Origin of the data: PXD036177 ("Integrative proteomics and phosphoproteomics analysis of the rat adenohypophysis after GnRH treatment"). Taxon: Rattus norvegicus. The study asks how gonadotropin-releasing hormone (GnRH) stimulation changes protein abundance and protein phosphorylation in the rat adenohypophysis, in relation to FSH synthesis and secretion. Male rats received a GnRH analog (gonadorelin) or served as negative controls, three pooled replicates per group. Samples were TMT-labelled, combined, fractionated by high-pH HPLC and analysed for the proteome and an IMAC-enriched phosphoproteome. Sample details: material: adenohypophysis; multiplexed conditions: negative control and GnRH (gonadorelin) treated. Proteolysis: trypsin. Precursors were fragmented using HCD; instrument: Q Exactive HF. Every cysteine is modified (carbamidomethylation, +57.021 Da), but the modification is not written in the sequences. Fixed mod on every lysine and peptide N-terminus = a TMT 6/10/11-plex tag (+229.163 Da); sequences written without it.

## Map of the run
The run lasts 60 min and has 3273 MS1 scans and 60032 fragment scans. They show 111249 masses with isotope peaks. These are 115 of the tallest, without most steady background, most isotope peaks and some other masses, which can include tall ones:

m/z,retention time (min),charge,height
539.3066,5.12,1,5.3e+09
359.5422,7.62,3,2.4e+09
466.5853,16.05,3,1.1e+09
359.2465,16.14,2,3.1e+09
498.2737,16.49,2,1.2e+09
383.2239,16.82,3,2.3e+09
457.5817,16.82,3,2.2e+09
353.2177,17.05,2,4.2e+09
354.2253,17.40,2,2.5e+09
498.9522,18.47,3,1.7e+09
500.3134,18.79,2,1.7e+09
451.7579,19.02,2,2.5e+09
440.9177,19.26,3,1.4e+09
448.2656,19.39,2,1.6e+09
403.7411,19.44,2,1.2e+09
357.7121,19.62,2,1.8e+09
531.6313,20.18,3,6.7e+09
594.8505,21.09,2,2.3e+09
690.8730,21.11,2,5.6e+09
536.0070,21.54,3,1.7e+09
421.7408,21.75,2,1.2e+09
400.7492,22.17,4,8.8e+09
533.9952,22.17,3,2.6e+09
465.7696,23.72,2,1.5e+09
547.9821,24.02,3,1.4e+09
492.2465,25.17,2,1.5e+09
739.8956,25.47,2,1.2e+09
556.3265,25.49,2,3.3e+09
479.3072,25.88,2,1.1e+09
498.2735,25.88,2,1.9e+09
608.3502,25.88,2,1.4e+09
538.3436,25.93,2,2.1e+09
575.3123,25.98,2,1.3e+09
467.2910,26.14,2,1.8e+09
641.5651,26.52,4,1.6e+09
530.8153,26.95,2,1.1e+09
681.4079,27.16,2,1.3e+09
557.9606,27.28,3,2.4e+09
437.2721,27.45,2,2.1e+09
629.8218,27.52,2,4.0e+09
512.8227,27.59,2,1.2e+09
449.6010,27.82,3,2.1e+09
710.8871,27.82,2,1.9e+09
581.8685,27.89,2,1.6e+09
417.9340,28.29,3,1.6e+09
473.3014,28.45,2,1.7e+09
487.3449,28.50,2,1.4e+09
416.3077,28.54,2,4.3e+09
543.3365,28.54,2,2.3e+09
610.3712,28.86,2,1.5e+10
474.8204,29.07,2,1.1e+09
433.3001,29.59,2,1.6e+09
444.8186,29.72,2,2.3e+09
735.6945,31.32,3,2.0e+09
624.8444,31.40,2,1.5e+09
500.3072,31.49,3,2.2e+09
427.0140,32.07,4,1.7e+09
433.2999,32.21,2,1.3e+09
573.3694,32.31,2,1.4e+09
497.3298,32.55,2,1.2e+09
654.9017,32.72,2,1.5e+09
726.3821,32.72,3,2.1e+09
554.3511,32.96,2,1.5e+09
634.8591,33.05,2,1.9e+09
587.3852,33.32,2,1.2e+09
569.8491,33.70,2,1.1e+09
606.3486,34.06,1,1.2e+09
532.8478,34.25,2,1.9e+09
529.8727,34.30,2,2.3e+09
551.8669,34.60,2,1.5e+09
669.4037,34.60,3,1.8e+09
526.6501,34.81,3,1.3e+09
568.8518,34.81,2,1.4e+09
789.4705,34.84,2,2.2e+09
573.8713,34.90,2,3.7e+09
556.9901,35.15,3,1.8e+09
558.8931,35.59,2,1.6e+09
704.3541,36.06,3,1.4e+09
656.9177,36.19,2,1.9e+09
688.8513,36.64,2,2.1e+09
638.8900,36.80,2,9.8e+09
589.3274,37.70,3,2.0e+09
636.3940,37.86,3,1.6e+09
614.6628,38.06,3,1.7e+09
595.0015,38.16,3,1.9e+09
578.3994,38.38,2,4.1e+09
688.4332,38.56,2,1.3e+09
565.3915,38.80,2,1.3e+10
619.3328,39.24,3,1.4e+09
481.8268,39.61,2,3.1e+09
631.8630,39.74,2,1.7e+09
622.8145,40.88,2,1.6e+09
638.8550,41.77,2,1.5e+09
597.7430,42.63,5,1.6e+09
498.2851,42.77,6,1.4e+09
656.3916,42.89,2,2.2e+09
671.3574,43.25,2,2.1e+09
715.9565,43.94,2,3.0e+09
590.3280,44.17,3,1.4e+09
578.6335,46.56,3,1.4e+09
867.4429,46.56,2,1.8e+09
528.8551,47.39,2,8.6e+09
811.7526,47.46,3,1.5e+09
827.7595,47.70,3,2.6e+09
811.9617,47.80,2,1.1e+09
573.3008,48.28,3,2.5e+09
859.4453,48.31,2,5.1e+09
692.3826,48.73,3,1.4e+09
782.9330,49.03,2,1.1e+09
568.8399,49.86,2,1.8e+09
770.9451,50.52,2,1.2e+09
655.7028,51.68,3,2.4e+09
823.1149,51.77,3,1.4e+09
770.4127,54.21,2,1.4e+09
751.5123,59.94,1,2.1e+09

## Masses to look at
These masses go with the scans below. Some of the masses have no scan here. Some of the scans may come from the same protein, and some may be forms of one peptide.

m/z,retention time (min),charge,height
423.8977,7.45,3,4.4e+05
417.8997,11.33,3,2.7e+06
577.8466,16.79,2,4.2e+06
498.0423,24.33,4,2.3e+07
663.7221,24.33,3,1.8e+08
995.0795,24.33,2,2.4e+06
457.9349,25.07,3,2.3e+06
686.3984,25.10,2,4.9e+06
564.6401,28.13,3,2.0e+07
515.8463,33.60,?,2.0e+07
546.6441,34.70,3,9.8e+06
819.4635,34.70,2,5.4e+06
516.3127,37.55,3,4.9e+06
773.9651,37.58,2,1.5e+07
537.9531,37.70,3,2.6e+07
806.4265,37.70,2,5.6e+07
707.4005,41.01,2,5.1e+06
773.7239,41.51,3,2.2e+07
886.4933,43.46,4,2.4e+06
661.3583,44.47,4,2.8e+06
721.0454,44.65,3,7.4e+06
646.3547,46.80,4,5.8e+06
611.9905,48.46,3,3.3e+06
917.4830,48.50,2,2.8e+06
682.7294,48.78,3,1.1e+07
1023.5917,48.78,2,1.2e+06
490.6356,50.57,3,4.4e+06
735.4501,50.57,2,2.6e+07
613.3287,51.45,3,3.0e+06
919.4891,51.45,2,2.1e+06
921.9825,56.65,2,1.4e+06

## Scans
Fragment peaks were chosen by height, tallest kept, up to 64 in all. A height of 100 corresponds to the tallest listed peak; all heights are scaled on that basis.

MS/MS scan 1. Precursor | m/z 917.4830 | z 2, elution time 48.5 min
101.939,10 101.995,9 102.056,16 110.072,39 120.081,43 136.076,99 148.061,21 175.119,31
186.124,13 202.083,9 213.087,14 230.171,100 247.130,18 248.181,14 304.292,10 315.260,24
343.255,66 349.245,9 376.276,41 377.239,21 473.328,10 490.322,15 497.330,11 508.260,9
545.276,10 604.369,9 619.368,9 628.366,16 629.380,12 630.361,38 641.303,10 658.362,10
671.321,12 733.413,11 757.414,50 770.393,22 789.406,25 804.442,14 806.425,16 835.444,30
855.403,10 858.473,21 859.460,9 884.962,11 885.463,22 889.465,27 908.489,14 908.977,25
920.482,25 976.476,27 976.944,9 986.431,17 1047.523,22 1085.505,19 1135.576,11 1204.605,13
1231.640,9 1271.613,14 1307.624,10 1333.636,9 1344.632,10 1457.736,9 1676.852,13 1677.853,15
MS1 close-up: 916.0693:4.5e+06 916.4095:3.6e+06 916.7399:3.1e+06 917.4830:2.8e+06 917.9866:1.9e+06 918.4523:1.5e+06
Fragment assignments: 175.119 [y1 +R] | 630.361 [y5] | 858.473 [y7 +LD] | 1344.632 [y11] | 1457.736 [y12 +L] | 377.239 [b1 +F] | 490.322 [b2 +L] | 604.369 [b3 +N] | 733.413 [b4 +E] | 976.476 [b6 +QD] | 1204.605 [b8 +LD] | 1333.636 [b9 +E] | 349.245 [a1] | 908.489 [precursor-H2O 2+] | 908.977 [precursor-NH3 2+] | 102.056 [imm(E)] | 120.081 [imm(F)] | 230.171 [cleaved tag]
Best match: FLNEQDLDELVNR
Conf.: very high, 99%

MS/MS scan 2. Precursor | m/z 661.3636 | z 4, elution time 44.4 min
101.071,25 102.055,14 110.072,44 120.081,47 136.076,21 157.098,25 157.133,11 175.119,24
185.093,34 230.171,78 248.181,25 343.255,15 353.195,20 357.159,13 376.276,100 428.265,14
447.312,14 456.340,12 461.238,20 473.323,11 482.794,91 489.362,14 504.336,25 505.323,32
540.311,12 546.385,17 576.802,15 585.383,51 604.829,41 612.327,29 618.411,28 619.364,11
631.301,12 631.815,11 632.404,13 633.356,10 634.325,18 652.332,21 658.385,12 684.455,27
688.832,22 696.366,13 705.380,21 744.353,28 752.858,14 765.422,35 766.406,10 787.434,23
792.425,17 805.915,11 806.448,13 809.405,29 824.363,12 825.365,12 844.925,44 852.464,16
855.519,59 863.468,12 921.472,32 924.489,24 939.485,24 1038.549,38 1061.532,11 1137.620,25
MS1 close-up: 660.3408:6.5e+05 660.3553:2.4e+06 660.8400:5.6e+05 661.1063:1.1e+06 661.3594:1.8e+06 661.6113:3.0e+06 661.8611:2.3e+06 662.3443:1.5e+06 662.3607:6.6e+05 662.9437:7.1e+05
Fragment assignments: 175.119 [y1 +R] | 658.385 [y6] | 787.434 [y7 +E] | 924.489 [y8 +H] | 688.832 [y12 2+] | 752.858 [y13 2+ +Q] | 809.405 [y14 2+ +L] | 844.925 [y15 2+ +A] | 343.255 [b1 +L] | 456.340 [b2 +L] | 585.383 [b3 +E] | 684.455 [b4 +V] | 855.519 [b6 +NG] | 744.353 [y13-NH3 2+] | 101.071 [imm(Q)] | 102.055 [imm(E)] | 110.072 [imm(H)] | 230.171 [cleaved tag]
Best match: LLEVNGVALQDAEHHEAVEALR
Conf.: high, 90%

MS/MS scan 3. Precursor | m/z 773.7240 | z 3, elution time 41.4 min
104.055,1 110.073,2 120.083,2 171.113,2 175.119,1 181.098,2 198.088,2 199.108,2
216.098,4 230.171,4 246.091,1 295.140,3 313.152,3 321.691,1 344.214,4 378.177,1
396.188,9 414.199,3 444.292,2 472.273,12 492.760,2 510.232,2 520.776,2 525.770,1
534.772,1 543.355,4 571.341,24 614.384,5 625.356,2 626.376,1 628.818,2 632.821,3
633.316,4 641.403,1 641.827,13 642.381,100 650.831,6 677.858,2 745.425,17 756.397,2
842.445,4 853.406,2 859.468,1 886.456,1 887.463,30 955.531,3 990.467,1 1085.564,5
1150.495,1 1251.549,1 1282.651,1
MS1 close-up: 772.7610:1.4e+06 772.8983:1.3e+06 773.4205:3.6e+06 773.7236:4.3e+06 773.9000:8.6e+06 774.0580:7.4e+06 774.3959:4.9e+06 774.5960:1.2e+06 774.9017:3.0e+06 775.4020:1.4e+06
Fragment assignments: 175.119 [y1 +R] | 853.406 [y7] | 990.467 [y8 +H] | 1150.495 [y9 +C] | 1251.549 [y10 +T] | 626.376 [b4] | 842.445 [b6 +SE] | 955.531 [b7 +L] | 110.073 [imm(H)] | 230.171 [cleaved tag]
Best match: PALDSELLTCHSAEYVER
Conf.: high, 90%

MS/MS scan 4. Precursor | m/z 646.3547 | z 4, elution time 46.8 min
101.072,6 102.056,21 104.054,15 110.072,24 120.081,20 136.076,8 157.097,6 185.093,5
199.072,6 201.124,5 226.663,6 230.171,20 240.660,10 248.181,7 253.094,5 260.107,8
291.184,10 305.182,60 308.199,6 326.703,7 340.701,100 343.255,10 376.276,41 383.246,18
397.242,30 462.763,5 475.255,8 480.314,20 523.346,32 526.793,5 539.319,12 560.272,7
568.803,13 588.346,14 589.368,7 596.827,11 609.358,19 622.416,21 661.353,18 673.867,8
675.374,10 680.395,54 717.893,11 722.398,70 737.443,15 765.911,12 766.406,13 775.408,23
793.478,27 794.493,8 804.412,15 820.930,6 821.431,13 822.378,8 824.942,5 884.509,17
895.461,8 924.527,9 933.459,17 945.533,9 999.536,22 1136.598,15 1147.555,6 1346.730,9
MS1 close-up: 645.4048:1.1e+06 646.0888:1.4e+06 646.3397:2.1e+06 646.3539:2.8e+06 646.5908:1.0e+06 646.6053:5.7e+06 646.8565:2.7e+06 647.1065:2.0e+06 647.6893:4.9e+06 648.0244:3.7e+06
Fragment assignments: 376.276 [y1 +K] | 523.346 [y2 +F] | 622.416 [y3 +V] | 737.443 [y4 +D] | 884.509 [y5 +F] | 999.536 [y6 +D] | 1136.598 [y7 +H] | 568.803 [y7 2+] | 1346.730 [y9 +PI] | 673.867 [y9 2+] | 722.398 [y10 2+ +P] | 765.911 [y11 2+ +S] | 895.461 [y13 2+ +MQ] | 343.255 [b1 +I] | 480.314 [b2 +H] | 240.660 [b2 2+] | 609.358 [b3 +E] | 305.182 [b3 2+] | 680.395 [b4 +A] | 340.701 [b4 2+] | 793.478 [b5 +I] | 397.242 [b5 2+] | 924.527 [b6 +M] | 462.763 [b6 2+] | 526.793 [b7 2+ +Q] | 820.930 [y12-H2O 2+] | 821.431 [y12-NH3 2+] | 157.097 [int SP-CO] | 185.093 [int SP] | 253.094 [int HD] | 260.107 [int MQ] | 308.199 [int PPI] | 101.072 [imm(Q)] | 102.056 [imm(E)] | 104.054 [imm(M)] | 110.072 [imm(H)] | 120.081 [imm(F)] | 230.171 [cleaved tag] | 766.406 [y11 2+ 13C]
Best match: IHEAIMQSPPIHDFDVFK
Conf.: very high, 99%

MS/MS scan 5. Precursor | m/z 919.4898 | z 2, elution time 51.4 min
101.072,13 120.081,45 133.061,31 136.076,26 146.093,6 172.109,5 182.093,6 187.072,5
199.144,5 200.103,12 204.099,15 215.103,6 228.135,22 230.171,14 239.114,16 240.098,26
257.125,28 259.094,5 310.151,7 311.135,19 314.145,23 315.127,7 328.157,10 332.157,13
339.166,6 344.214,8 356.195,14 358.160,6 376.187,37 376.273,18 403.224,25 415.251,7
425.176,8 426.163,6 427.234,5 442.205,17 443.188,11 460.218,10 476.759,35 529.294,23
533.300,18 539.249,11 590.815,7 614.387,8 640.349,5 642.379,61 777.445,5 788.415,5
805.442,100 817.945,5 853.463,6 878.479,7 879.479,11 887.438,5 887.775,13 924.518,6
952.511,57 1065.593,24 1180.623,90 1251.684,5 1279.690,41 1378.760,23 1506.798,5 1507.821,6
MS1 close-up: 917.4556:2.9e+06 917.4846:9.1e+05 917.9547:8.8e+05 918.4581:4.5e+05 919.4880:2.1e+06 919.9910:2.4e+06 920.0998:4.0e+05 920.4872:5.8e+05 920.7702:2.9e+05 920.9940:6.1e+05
Fragment assignments: 133.061 [y1 +N] | 204.099 [y2 +A] | 332.157 [y3 +Q] | 460.218 [y4 +Q] | 344.214 [b1 +N] | 415.251 [b2 +A] | 529.294 [b3 +N] | 642.379 [b4 +L] | 805.442 [b5 +Y] | 952.511 [b6 +F] | 1065.593 [b7 +L] | 1180.623 [b8 +D] | 1279.690 [b9 +V] | 1378.760 [b10 +V] | 187.072 [y2-NH3] | 314.145 [y3-H2O] | 315.127 [y3-NH3] | 442.205 [y4-H2O] | 443.188 [y4-NH3] | 788.415 [b5-NH3] | 614.387 [a4] | 777.445 [a5] | 924.518 [a6] | 172.109 [int QA-CO] | 199.144 [int VV] | 200.103 [int QA] | 215.103 [int DV] | 228.135 [int NL] | 257.125 [int QQ] | 356.195 [int VQQ] | 376.187 [int FLD] | 539.249 [int YFLD] | 101.072 [imm(Q)] | 120.081 [imm(F)] | 136.076 [imm(Y)] | 230.171 [cleaved tag]
Best match: NANLYFLDVVQQAN
Conf.: very high, 99%

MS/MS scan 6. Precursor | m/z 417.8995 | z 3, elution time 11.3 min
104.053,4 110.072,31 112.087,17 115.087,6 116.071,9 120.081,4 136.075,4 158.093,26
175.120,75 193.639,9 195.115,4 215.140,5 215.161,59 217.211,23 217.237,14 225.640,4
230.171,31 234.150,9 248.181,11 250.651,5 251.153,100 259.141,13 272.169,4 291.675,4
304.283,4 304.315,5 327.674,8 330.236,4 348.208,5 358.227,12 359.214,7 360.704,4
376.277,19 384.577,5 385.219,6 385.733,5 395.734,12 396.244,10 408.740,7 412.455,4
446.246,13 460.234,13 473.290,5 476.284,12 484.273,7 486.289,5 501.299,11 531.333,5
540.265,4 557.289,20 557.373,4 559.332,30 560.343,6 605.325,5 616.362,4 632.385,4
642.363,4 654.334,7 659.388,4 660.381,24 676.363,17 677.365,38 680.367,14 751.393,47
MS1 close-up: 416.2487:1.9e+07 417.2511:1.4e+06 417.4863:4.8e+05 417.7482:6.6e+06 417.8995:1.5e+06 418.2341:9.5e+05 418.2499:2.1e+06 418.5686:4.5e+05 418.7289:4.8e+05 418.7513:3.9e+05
Fragment assignments: 175.120 [y1 +R] | 460.234 [y4 +PGM] | 557.289 [y5 +P] | 654.334 [y6 +P] | 327.674 [y6 2+] | 751.393 [y7 +P] | 193.639 [b1 2+ +R] | 501.299 [b2 +D] | 251.153 [b2 2+] | 348.208 [b4 2+ +PP] | 158.093 [y1-NH3] | 540.265 [y5-NH3] | 484.273 [b2-NH3] | 104.053 [imm(M)] | 112.087 [imm(R-NH3)] | 230.171 [cleaved tag]
Best match: RDPPPPGMR
Conf.: very high, 99%

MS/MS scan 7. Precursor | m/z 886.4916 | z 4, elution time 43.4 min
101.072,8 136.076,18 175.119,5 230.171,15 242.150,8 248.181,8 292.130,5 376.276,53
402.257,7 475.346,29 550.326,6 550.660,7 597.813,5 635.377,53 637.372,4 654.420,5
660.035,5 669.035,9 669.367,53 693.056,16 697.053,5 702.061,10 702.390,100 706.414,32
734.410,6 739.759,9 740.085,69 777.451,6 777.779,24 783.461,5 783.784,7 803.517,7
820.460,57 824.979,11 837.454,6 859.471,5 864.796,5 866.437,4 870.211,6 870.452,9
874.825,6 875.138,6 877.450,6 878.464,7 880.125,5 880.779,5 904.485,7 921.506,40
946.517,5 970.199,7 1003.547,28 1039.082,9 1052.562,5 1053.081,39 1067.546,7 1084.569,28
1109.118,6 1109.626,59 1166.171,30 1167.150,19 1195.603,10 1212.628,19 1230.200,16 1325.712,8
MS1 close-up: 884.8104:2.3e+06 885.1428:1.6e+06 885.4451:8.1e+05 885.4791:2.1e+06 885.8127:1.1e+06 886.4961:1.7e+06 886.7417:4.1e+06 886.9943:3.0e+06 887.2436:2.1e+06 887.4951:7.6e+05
Fragment assignments: 376.276 [y1 +K] | 475.346 [y2 +V] | 635.377 [y3 +C] | 706.414 [y4 +A] | 820.460 [y5 +N] | 921.506 [y6 +T] | 1084.569 [y7 +Y] | 1212.628 [y8 +Q] | 1325.712 [y9 +I] | 402.257 [b3 2+ +KTD] | 654.420 [b5 2+ +FK] | 824.979 [b8 2+ +PED] | 550.326 [b8 3+] | 946.517 [b10 2+ +EN] | 1003.547 [b11 2+ +N] | 669.367 [b11 3+] | 1053.081 [b12 2+ +V] | 702.390 [b12 3+] | 1109.626 [b13 2+ +L] | 740.085 [b13 3+] | 1166.171 [b14 2+ +I] | 777.779 [b14 3+] | 1230.200 [b15 2+ +Q] | 874.825 [b16 3+ +Y] | 970.199 [b19 3+ +TNA] | 904.485 [y6-NH3] | 1067.546 [y7-NH3] | 1195.603 [y8-NH3] | 597.813 [y8-H2O 2+] | 242.150 [int IQ] | 292.130 [int QY] | 101.072 [imm(Q)] | 136.076 [imm(Y)] | 230.171 [cleaved tag] | 550.660 [b8 3+ 13C]
Best match: KTDFKPEDENNVLIQYTNACVK
Conf.: very high, 99%

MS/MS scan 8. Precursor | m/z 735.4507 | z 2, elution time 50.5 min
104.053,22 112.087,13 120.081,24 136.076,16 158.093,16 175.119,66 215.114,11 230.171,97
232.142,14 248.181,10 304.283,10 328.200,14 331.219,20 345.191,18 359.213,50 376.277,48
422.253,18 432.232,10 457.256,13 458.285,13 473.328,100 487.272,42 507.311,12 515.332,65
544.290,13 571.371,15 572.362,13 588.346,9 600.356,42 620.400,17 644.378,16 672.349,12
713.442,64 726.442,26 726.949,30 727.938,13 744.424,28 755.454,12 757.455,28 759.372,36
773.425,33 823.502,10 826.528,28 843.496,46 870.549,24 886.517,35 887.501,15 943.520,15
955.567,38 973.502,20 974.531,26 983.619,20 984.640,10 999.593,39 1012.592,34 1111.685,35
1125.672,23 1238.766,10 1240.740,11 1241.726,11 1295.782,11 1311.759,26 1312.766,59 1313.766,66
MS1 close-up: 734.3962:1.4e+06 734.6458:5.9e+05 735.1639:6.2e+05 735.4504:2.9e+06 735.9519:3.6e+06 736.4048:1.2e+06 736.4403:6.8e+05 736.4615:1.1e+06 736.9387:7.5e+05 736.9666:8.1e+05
Fragment assignments: 175.119 [y1 +R] | 232.142 [y2 +G] | 515.332 [y5 +GLL] | 644.378 [y6 +E] | 757.455 [y7 +L] | 870.549 [y8 +I] | 983.619 [y9 +L] | 1111.685 [y10 +Q] | 359.213 [b1 +E] | 487.272 [b2 +Q] | 600.356 [b3 +L] | 713.442 [b4 +I] | 826.528 [b5 +L] | 955.567 [b6 +E] | 1012.592 [b7 +G] | 1125.672 [b8 +L] | 1238.766 [b9 +L] | 1295.782 [b10 +G] | 158.093 [y1-NH3] | 215.114 [y2-NH3] | 328.200 [y3-NH3] | 331.219 [a1] | 572.362 [a3] | 726.442 [precursor-H2O 2+] | 726.949 [precursor-NH3 2+] | 112.087 [imm(R-NH3)] | 230.171 [cleaved tag]
Best match: EQLILEGLLGR
Conf.: very high, 99%

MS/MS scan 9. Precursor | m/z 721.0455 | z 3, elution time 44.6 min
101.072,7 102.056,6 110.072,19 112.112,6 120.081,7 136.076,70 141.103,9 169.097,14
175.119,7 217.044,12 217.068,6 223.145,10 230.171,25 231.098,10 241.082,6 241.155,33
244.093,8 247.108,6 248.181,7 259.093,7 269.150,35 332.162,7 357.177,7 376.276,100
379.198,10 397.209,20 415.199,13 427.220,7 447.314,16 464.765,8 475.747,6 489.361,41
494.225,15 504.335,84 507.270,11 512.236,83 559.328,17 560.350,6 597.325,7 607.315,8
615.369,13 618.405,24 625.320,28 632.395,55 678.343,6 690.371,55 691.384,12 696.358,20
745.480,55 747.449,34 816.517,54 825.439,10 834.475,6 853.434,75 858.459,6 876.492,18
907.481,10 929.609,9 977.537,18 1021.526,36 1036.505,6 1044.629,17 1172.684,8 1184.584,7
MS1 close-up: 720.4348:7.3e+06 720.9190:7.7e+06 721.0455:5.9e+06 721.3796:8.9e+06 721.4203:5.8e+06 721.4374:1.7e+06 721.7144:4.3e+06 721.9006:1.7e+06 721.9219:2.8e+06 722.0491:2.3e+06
Fragment assignments: 376.276 [y1 +K] | 489.361 [y2 +L] | 618.405 [y3 +E] | 747.449 [y4 +E] | 876.492 [y5 +E] | 977.537 [y6 +T] | 559.328 [b3 +TVE] | 690.371 [b4 +M] | 853.434 [b5 +Y] | 1021.526 [b7 +PA] | 1184.584 [b8 +Y] | 825.439 [a5] | 332.162 [int YPA] | 102.056 [imm(E)] | 136.076 [imm(Y)] | 230.171 [cleaved tag]
Best match: TVEMYPAYTEEELK
Conf.: very high, 99%

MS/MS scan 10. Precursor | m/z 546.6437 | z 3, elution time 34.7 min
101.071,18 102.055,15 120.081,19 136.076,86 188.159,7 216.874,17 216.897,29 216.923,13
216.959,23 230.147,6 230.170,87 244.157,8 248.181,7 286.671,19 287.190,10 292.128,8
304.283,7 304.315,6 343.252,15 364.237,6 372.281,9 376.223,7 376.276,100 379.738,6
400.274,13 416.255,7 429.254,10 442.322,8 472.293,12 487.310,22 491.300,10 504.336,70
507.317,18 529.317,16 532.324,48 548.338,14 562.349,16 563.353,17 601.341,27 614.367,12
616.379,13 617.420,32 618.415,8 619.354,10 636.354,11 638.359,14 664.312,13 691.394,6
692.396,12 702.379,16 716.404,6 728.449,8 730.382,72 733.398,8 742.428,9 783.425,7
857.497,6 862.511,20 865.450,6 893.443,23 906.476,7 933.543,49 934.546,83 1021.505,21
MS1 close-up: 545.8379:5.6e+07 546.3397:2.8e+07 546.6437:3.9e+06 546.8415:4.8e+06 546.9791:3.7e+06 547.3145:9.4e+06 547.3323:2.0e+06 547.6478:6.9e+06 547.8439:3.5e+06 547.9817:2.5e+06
Fragment assignments: 376.276 [y1 +K] | 504.336 [y2 +Q] | 617.420 [y3 +I] | 343.252 [b1 +L] | 472.293 [b2 +E] | 601.341 [b3 +E] | 730.382 [b4 +E] | 893.443 [b5 +Y] | 1021.505 [b6 +Q] | 487.310 [y2-NH3] | 244.157 [y2-NH3 2+] | 728.449 [y4-NH3] | 865.450 [a5] | 101.071 [imm(Q)] | 102.055 [imm(E)] | 136.076 [imm(Y)] | 230.170 [cleaved tag]
Best match: LEEEYQIQK
Conf.: very high, 99%

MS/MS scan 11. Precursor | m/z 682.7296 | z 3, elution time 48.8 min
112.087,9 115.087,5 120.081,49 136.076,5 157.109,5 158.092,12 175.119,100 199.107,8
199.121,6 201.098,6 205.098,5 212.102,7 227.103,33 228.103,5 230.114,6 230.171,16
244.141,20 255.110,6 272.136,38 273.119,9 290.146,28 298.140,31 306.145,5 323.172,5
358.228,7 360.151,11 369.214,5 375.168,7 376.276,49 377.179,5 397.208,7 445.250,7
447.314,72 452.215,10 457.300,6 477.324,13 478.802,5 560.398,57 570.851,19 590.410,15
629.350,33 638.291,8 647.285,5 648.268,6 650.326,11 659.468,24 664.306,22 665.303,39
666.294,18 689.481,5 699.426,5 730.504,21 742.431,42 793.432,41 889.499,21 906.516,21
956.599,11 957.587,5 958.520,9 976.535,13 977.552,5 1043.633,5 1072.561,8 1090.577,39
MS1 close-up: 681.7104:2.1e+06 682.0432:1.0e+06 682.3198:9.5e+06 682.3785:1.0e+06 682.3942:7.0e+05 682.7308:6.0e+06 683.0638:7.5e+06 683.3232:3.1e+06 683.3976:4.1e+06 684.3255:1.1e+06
Fragment assignments: 376.276 [y1 +K] | 447.314 [y2 +A] | 560.398 [y3 +L] | 659.468 [y4 +V] | 730.504 [y5 +A] | 956.599 [y7 +PE] | 478.802 [y7 2+] | 358.228 [b1 +Q] | 457.300 [b2 +V] | 629.350 [b4 +GD] | 742.431 [b5 +I] | 889.499 [b6 +F] | 976.535 [b7 +S] | 1090.577 [b8 +N] | 958.520 [b7-H2O] | 1072.561 [b8-H2O] | 199.107 [int PE-CO] | 212.102 [int NP] | 227.103 [int PE] | 298.140 [int PEA] | 397.208 [int PEAV] | 120.081 [imm(F)] | 230.171 [cleaved tag]
Best match: QVGDIFSNPEAVLAK
Conf.: very high, 99%

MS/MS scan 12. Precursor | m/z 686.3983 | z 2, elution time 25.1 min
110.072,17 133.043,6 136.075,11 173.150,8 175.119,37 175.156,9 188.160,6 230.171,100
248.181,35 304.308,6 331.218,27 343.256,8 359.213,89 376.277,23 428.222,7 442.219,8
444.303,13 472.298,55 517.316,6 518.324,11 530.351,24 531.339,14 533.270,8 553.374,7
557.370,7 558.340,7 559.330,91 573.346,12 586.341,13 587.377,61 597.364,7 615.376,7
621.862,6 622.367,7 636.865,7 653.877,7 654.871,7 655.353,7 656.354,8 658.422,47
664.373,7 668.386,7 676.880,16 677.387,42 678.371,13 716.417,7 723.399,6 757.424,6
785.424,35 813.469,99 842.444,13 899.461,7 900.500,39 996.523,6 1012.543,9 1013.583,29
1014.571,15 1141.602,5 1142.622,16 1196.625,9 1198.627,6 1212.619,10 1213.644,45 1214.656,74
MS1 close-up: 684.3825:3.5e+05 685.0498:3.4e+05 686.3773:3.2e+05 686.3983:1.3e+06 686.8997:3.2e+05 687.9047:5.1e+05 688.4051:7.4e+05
Fragment assignments: 376.277 [y1 +K] | 530.351 [y3 +PG] | 587.377 [y4 +G] | 716.417 [y5 +E] | 813.469 [y6 +P] | 900.500 [y7 +S] | 1013.583 [y8 +L] | 359.213 [b1 +E] | 472.298 [b2 +L] | 559.330 [b3 +S] | 785.424 [b5 +PE] | 842.444 [b6 +G] | 996.523 [b8 +PG] | 331.218 [a1] | 444.303 [a2] | 531.339 [a3] | 230.171 [cleaved tag]
Best match: ELSPEGPGK
Conf.: very high, 99%
Looks chimeric with: ELNHCLSLR, charge 2, m/z 685.88; its peaks: 175.119 [y1] | 586.341 [b3] | 723.399 [b4] | 1012.543 [y8] | 1196.625 [b8]

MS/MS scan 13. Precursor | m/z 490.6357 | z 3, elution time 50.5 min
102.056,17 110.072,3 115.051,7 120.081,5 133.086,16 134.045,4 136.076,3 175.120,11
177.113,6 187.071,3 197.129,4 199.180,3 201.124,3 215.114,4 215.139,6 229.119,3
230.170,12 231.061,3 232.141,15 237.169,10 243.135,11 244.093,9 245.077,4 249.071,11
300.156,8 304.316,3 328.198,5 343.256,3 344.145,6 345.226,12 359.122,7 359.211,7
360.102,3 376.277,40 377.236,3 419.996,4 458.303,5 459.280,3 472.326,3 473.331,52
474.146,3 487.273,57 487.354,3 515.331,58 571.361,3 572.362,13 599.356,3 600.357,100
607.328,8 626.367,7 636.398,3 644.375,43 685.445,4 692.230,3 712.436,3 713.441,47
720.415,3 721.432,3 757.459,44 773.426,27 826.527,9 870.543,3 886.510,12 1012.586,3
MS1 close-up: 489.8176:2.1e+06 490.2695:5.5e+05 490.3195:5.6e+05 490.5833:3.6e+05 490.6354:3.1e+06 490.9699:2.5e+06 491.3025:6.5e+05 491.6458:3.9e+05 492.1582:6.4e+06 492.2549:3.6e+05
The same neutral mass as scan 8, at another charge and at about the same time. The peaks in common include that scan's b5, b7, y1, y2, y5, y6, y7 and y8.
Fragment assignments: 175.120 [y1 +R] | 232.141 [y2 +G] | 345.226 [y3 +L] | 515.331 [y5 +GL] | 644.375 [y6 +E] | 757.459 [y7 +L] | 870.543 [y8 +I] | 359.211 [b1 +E] | 487.273 [b2 +Q] | 600.357 [b3 +L] | 713.441 [b4 +I] | 826.527 [b5 +L] | 1012.586 [b7 +EG] | 215.114 [y2-NH3] | 328.198 [y3-NH3] | 626.367 [y6-H2O] | 459.280 [a2] | 572.362 [a3] | 685.445 [a4] | 187.071 [int EG] | 215.139 [int LE-CO] | 243.135 [int LE] | 300.156 [int LEG] | 102.056 [imm(E)] | 230.170 [cleaved tag]
Best match: EQLILEGLLGR
Conf.: very high, 99%

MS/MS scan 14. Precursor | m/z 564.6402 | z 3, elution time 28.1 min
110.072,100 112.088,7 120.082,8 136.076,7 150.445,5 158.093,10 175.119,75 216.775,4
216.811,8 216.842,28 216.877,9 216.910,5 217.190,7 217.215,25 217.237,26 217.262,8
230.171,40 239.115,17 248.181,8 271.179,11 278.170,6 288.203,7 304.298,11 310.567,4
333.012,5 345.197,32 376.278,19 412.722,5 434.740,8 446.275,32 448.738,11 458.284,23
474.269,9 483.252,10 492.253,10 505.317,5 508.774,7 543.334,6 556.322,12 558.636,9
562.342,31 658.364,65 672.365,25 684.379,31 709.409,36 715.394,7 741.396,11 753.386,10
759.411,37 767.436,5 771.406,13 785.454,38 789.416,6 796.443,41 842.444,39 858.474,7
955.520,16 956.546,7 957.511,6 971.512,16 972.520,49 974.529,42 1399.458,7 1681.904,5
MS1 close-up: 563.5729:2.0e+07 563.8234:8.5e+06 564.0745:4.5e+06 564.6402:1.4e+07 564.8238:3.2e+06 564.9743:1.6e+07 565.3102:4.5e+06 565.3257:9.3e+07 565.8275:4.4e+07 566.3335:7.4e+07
Fragment assignments: 376.278 [y1 +K] | 505.317 [y2 +E] | 562.342 [y3 +G] | 709.409 [y4 +F] | 796.443 [y5 +S] | 543.334 [b3 +AEI] | 658.364 [b4 +D] | 759.411 [b5 +T] | 448.738 [b6 2+ +H] | 492.253 [b7 2+ +S] | 508.774 [y7-H2O 2+] | 741.396 [b5-H2O] | 483.252 [b7-H2O 2+] | 558.636 [precursor-H2O 3+] | 110.072 [imm(H)] | 120.082 [imm(F)] | 230.171 [cleaved tag]
Best match: AEIDTHSFGEK
Conf.: very high, 99%
Looks chimeric with: DLPESALR, charge 2, m/z 565.33; its peaks: 175.119 [y1] | 288.203 [y2] | 446.275 [y4] | 458.284 [b2] | 672.365 [y6] | 684.379 [b4] | 771.406 [b5] | 785.454 [y7] | 842.444 [b6]

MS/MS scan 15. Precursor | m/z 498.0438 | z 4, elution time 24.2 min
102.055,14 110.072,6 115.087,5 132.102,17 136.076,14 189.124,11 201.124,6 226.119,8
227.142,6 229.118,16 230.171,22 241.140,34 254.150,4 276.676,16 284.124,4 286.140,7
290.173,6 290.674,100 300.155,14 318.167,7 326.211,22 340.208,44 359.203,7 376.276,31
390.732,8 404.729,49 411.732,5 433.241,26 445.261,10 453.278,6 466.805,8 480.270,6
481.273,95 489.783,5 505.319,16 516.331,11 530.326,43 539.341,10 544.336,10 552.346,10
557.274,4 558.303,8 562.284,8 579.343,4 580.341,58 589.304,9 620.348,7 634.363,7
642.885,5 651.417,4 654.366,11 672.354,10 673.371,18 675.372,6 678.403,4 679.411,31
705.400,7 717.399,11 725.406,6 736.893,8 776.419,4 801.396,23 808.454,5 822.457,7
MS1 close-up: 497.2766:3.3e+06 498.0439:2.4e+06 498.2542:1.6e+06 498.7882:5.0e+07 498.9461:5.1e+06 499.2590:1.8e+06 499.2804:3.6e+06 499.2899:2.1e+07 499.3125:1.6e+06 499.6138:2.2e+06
Fragment assignments: 376.276 [y1 +K] | 505.319 [y2 +E] | 634.363 [y3 +E] | 705.400 [y4 +A] | 589.304 [b3 +TEE] | 530.326 [b5 2+ +LK] | 642.885 [b7 2+ +PQ] | 678.403 [b8 2+ +A] | 102.055 [imm(E)] | 230.171 [cleaved tag]
Best match: TEELKPQAEEK
Conf.: high, 90%

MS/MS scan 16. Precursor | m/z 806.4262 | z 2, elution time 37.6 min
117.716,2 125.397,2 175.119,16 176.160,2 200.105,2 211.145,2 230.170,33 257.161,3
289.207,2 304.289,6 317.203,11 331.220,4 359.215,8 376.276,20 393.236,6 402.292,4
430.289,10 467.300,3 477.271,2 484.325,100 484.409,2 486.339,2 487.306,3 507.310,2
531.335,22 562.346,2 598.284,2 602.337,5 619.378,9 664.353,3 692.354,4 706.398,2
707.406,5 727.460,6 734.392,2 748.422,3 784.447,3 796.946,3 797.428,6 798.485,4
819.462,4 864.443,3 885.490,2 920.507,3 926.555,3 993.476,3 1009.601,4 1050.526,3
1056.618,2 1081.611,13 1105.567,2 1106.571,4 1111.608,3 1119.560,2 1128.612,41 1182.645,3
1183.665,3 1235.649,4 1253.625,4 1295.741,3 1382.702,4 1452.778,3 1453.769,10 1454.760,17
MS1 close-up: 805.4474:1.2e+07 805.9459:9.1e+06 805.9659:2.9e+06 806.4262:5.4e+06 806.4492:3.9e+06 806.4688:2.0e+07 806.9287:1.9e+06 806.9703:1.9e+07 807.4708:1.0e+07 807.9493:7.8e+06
Fragment assignments: 376.276 [y1 +K] | 619.378 [y3 +GW] | 748.422 [y4 +E] | 819.462 [y5 +A] | 920.507 [y6 +T] | 1106.571 [y8 +GE] | 359.215 [b1 +E] | 692.354 [b4 +FGE] | 864.443 [b6 +TA] | 993.476 [b7 +E] | 331.220 [a1] | 664.353 [a4] | 797.428 [precursor-H2O 2+] | 230.170 [cleaved tag]
Best match: EFGETAEGWK
Conf.: very high, 99%

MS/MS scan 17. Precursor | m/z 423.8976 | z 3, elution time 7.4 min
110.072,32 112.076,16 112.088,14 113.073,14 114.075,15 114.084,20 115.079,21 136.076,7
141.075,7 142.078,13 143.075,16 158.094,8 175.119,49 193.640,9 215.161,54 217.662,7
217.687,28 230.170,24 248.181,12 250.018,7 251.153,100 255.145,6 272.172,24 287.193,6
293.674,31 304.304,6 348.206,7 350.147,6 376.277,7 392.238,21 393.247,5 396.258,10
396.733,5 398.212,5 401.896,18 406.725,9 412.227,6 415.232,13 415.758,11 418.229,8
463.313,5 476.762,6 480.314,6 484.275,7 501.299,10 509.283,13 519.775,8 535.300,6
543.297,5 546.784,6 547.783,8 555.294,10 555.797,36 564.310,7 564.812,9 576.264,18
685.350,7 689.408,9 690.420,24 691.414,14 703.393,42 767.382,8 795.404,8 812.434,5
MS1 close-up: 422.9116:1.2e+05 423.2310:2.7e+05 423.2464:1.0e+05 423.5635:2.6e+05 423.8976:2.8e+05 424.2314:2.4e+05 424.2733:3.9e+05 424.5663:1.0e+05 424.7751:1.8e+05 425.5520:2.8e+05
Fragment assignments: 175.119 [y1 +R] | 767.382 [y7] | 193.640 [b1 2+ +R] | 501.299 [b2 +D] | 251.153 [b2 2+] | 348.206 [b4 2+ +PP] | 396.733 [b5 2+ +P] | 158.094 [y1-NH3] | 484.275 [b2-NH3] | 112.088 [imm(R-NH3)] | 230.170 [cleaved tag]
Best match: RDPPPP(ox)GMR picked at isotope +2
Conf.: moderate, 65%
Could also be: RDPPPPGM(ox)R picked at isotope +2 (very low, 25%)
Positional isomers that this scan does not fully resolve.

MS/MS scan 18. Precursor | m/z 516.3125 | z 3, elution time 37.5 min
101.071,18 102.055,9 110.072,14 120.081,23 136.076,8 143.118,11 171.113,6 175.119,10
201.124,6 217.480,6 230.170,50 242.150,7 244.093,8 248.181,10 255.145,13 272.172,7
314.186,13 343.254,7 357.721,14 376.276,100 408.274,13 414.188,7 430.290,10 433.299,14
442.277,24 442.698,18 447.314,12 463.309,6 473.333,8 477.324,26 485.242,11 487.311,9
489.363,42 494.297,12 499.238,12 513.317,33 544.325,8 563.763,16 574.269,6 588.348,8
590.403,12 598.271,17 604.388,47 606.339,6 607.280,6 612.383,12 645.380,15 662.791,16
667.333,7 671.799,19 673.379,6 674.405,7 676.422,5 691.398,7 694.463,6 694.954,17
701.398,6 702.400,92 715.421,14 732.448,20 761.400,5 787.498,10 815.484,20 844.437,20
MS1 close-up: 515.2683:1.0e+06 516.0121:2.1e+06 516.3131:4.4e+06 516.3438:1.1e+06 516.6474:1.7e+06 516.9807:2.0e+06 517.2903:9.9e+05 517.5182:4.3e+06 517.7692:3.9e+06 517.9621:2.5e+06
Fragment assignments: 376.276 [y1 +K] | 489.363 [y2 +L] | 604.388 [y3 +D] | 732.448 [y4 +Q] | 430.290 [b2 +SI] | 487.311 [b3 +G] | 645.380 [b5 +TG] | 702.400 [b6 +G] | 815.484 [b7 +I] | 715.421 [y4-NH3] | 357.721 [y4-H2O 2+] | 674.405 [a6] | 101.071 [imm(Q)] | 230.170 [cleaved tag]
Best match: SIGTGGIQDLK
Conf.: very high, 98%

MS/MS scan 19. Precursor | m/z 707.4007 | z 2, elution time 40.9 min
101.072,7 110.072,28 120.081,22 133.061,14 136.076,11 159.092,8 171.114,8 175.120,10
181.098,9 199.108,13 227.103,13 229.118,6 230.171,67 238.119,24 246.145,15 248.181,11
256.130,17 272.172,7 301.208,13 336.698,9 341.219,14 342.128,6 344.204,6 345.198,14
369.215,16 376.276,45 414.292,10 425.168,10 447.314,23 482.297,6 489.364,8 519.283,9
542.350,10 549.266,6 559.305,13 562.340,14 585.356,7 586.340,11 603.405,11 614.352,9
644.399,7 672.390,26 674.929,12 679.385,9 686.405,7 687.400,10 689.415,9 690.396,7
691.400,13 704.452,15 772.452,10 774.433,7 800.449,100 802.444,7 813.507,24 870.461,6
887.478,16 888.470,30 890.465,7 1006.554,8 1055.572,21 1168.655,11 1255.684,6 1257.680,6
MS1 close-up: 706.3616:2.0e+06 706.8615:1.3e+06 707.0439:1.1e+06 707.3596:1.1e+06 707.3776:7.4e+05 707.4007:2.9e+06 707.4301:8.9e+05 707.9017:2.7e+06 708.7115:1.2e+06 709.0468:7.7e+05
Fragment assignments: 133.061 [y1 +N] | 246.145 [y2 +L] | 614.352 [y6] | 559.305 [b4] | 672.390 [b5 +L] | 800.449 [b6 +Q] | 1055.572 [b9 +PTG] | 1168.655 [b10 +L] | 229.118 [y2-NH3] | 341.219 [y3-H2O] | 644.399 [a5] | 772.452 [a6] | 238.119 [int PTG-H2O] | 256.130 [int PTG] | 369.215 [int PTGL] | 482.297 [int PTGLL] | 101.072 [imm(Q)] | 230.171 [cleaved tag]
Best match: GQSGLQPTGLLN
Conf.: very high, 99%

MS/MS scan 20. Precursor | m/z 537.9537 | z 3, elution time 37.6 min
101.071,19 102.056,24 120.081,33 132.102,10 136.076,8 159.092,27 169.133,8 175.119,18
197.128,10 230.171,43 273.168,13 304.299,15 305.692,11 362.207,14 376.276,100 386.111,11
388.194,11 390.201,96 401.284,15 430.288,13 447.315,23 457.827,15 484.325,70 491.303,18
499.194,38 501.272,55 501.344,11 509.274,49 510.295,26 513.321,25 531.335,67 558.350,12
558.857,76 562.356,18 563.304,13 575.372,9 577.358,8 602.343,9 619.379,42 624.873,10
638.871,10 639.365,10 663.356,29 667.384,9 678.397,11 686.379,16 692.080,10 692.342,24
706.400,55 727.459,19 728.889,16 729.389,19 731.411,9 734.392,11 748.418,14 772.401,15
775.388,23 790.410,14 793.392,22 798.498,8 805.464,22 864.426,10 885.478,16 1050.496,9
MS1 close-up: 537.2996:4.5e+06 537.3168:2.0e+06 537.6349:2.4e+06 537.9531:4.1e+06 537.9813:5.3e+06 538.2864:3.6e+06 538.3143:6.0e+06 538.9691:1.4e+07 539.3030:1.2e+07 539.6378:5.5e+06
The same neutral mass as scan 16, in a different charge state and at about the same time. Recurring here: that scan's b4, b6, y1, y3 and y4.
Fragment assignments: 376.276 [y1 +K] | 562.356 [y2 +W] | 619.379 [y3 +G] | 748.418 [y4 +E] | 563.304 [b3 +EFG] | 692.342 [b4 +E] | 793.392 [b5 +T] | 864.426 [b6 +A] | 1050.496 [b8 +EG] | 273.168 [y2-NH3 2+] | 602.343 [y3-NH3] | 775.388 [b5-H2O] | 102.056 [imm(E)] | 120.081 [imm(F)] | 159.092 [imm(W)] | 230.171 [cleaved tag]
Best match: EFGETAEGWK
Conf.: very high, 99%
Looks chimeric with: YLAEVAAGDDK, charge 3, m/z 537.30; its peaks: 491.303 [y2] | 577.358 [b3] | 663.356 [y4] | 706.400 [b4] | 734.392 [y5] | 805.464 [b5]

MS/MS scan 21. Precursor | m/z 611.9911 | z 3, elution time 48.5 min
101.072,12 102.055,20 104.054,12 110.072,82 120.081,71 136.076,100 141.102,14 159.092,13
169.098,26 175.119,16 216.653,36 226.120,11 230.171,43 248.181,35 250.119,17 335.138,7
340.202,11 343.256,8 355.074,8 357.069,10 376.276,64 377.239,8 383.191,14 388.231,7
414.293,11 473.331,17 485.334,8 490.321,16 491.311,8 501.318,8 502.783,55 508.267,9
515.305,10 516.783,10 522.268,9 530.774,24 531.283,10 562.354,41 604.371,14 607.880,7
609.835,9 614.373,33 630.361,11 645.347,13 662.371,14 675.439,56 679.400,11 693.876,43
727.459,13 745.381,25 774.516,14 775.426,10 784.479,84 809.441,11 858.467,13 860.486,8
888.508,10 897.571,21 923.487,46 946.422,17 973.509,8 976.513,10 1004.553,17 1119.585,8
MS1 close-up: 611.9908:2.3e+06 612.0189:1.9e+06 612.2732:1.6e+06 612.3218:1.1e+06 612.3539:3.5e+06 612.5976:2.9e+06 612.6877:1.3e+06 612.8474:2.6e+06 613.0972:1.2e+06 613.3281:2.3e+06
Same neutral mass as scan 1, in a different charge state and at about the same time. The peaks in common include that scan's b1, b2, b3, y1, y5 and y7.
Fragment assignments: 175.119 [y1 +R] | 388.231 [y3 +VN] | 501.318 [y4 +L] | 630.361 [y5 +E] | 745.381 [y6 +D] | 858.467 [y7 +L] | 973.509 [y8 +D] | 377.239 [b1 +F] | 490.321 [b2 +L] | 604.371 [b3 +N] | 976.513 [b6 +EQD] | 101.072 [imm(Q)] | 102.055 [imm(E)] | 120.081 [imm(F)] | 230.171 [cleaved tag]
Best match: FLNEQDLDELVNR
Conf.: high, 90%
Looks chimeric with: VGEFFNHVIWK, charge 3, m/z 612.02; its peaks: 376.276 [y1] | 515.305 [b3] | 562.354 [y2] | 662.371 [b4] | 675.439 [y3] | 809.441 [b5] | 923.487 [b6]

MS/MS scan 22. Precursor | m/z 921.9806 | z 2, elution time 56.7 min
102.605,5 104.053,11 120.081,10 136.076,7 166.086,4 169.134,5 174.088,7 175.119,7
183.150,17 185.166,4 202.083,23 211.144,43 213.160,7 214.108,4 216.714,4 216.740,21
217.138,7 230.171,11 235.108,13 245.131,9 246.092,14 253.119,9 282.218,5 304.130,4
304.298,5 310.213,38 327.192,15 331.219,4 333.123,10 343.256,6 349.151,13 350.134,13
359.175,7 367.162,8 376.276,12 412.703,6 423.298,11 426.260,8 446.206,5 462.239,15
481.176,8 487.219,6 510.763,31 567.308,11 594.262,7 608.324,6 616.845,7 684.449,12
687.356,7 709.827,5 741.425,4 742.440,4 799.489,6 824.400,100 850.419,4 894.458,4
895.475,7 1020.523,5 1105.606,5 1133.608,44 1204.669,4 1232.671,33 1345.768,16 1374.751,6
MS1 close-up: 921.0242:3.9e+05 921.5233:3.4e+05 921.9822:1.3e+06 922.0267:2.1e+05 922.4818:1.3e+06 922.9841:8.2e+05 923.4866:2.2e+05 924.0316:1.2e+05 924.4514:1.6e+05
Fragment assignments: 166.086 [y1 +F] | 253.119 [y2 +S] | 367.162 [y3 +N] | 331.219 [b1 +T] | 608.324 [b3 +YN] | 824.400 [b5 +TD] | 1020.523 [b7 +VP] | 1133.608 [b8 +L] | 1232.671 [b9 +V] | 1345.768 [b10 +L] | 235.108 [y2-H2O] | 349.151 [y3-H2O] | 350.134 [y3-NH3] | 481.176 [y4-NH3] | 594.262 [y5-NH3] | 1105.606 [a8] | 174.088 [int NS-CO] | 183.150 [int PL-CO] | 185.166 [int LV-CO] | 202.083 [int NS] | 211.144 [int PL] | 213.160 [int LV] | 217.138 [int LM-CO] | 245.131 [int LM] | 246.092 [int MN] | 310.213 [int VPL] | 333.123 [int MNS] | 359.175 [int LMN] | 423.298 [int PLVL] | 446.206 [int LMNS] | 104.053 [imm(M)] | 120.081 [imm(F)] | 136.076 [imm(Y)] | 230.171 [cleaved tag]
Best match: TYNTDVPLVLMNSF
Conf.: very high, 99%

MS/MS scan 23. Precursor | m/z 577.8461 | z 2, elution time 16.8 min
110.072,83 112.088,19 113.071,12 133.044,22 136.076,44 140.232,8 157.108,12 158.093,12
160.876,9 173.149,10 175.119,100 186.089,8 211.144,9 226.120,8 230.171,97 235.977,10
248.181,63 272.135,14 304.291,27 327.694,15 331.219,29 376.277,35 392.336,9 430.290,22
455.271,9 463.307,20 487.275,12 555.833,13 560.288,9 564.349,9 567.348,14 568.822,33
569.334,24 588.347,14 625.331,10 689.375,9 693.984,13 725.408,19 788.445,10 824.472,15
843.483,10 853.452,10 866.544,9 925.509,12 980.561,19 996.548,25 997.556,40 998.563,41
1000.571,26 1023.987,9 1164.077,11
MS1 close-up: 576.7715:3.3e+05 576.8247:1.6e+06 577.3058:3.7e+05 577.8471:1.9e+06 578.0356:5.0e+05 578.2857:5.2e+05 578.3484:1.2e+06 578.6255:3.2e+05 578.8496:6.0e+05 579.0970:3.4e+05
Fragment assignments: 175.119 [y1 +R] | 588.347 [y5] | 725.408 [y6 +H] | 824.472 [y7 +V] | 331.219 [b1 +T] | 430.290 [b2 +V] | 567.348 [b3 +H] | 327.694 [b4 2+ +S] | 866.544 [b6 +VI] | 980.561 [b7 +N] | 157.108 [y1-H2O] | 158.093 [y1-NH3] | 272.135 [y2-NH3] | 569.334 [precursor-NH3 2+] | 110.072 [imm(H)] | 112.088 [imm(R-NH3)] | 230.171 [cleaved tag]
Best match: TVHSVINR
Conf.: low, 60%
Could also be: TVHSVLNR (very low, 35%)
The I/L forms fit the peaks equally well.

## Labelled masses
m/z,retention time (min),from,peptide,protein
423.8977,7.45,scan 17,RDPPPP(ox)GMR picked at isotope +2 (site uncertain),Scrib
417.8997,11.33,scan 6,RDPPPPGMR,Scrib
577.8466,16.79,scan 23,TVHSVINR (I or L uncertain),Galnt1 (or a close relative)
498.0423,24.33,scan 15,TEELKPQAEEK,G3bp2
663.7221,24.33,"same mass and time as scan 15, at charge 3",TEELKPQAEEK,G3bp2
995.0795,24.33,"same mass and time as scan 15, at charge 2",TEELKPQAEEK,G3bp2
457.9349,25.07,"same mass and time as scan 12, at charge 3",ELSPEGPGK,Scrib
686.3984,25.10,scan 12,ELSPEGPGK,Scrib
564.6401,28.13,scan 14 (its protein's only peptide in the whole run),AEIDTHSFGEK,Bnip3 (rests on one peptide)
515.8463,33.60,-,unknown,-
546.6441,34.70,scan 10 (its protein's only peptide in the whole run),LEEEYQIQK,Atpaf2 (rests on one peptide)
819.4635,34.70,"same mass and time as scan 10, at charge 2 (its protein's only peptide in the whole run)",LEEEYQIQK,Atpaf2 (rests on one peptide)
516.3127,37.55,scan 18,SIGTGGIQDLK,Exoc5
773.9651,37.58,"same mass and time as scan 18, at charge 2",SIGTGGIQDLK,Exoc5
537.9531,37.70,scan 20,EFGETAEGWK,Nucb1
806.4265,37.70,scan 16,EFGETAEGWK,Nucb1
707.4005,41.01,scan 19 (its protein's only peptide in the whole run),GQSGLQPTGLLN,RT1.D(u) (rests on one peptide)
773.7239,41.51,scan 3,PALDSELLTCHSAEYVER,Hdac6
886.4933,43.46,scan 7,KTDFKPEDENNVLIQYTNACVK,Exoc5
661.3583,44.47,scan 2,LLEVNGVALQDAEHHEAVEALR,Scrib
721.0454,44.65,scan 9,TVEMYPAYTEEELK,Nucb1
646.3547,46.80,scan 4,IHEAIMQSPPIHDFDVFK,Armt1
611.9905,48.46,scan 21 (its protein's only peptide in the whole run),FLNEQDLDELVNR,Zhx1 (rests on one peptide)
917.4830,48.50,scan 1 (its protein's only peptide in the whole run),FLNEQDLDELVNR,Zhx1 (rests on one peptide)
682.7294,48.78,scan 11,QVGDIFSNPEAVLAK,Exoc5
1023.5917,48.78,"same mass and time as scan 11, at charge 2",QVGDIFSNPEAVLAK,Exoc5
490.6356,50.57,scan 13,EQLILEGLLGR,Hdac6
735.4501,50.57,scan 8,EQLILEGLLGR,Hdac6
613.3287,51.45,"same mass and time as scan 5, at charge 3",NANLYFLDVVQQAN,Exoc5
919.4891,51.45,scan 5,NANLYFLDVVQQAN,Exoc5
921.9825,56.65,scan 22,TYNTDVPLVLMNSF,Ugp2

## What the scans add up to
- Scans 2, 6, 12 and 17: 3 peptides of Scribble planar cell polarity protein (Scrib, A0ABK0LKA1). These scans cover residues 764-785, 1075-1083 and 1214-1222 of its 1663 residues.
- Scans 3, 8 and 13: 2 peptides of Protein deacetylase HDAC6 (Hdac6, A0A8I6GM68). These scans cover residues 116-126 and 560-577 of its 1183 residues.
- Scans 5, 7, 11 and 18: 4 peptides of Exocyst complex component 5 (Exoc5, P97878). These scans cover residues 260-274, 378-388, 477-490 and 557-578 of its 708 residues.
- Scans 9, 16 and 20: 2 peptides of Nucleobindin-1 (Nucb1, Q63083). These scans cover residues 324-347 of its 459 residues.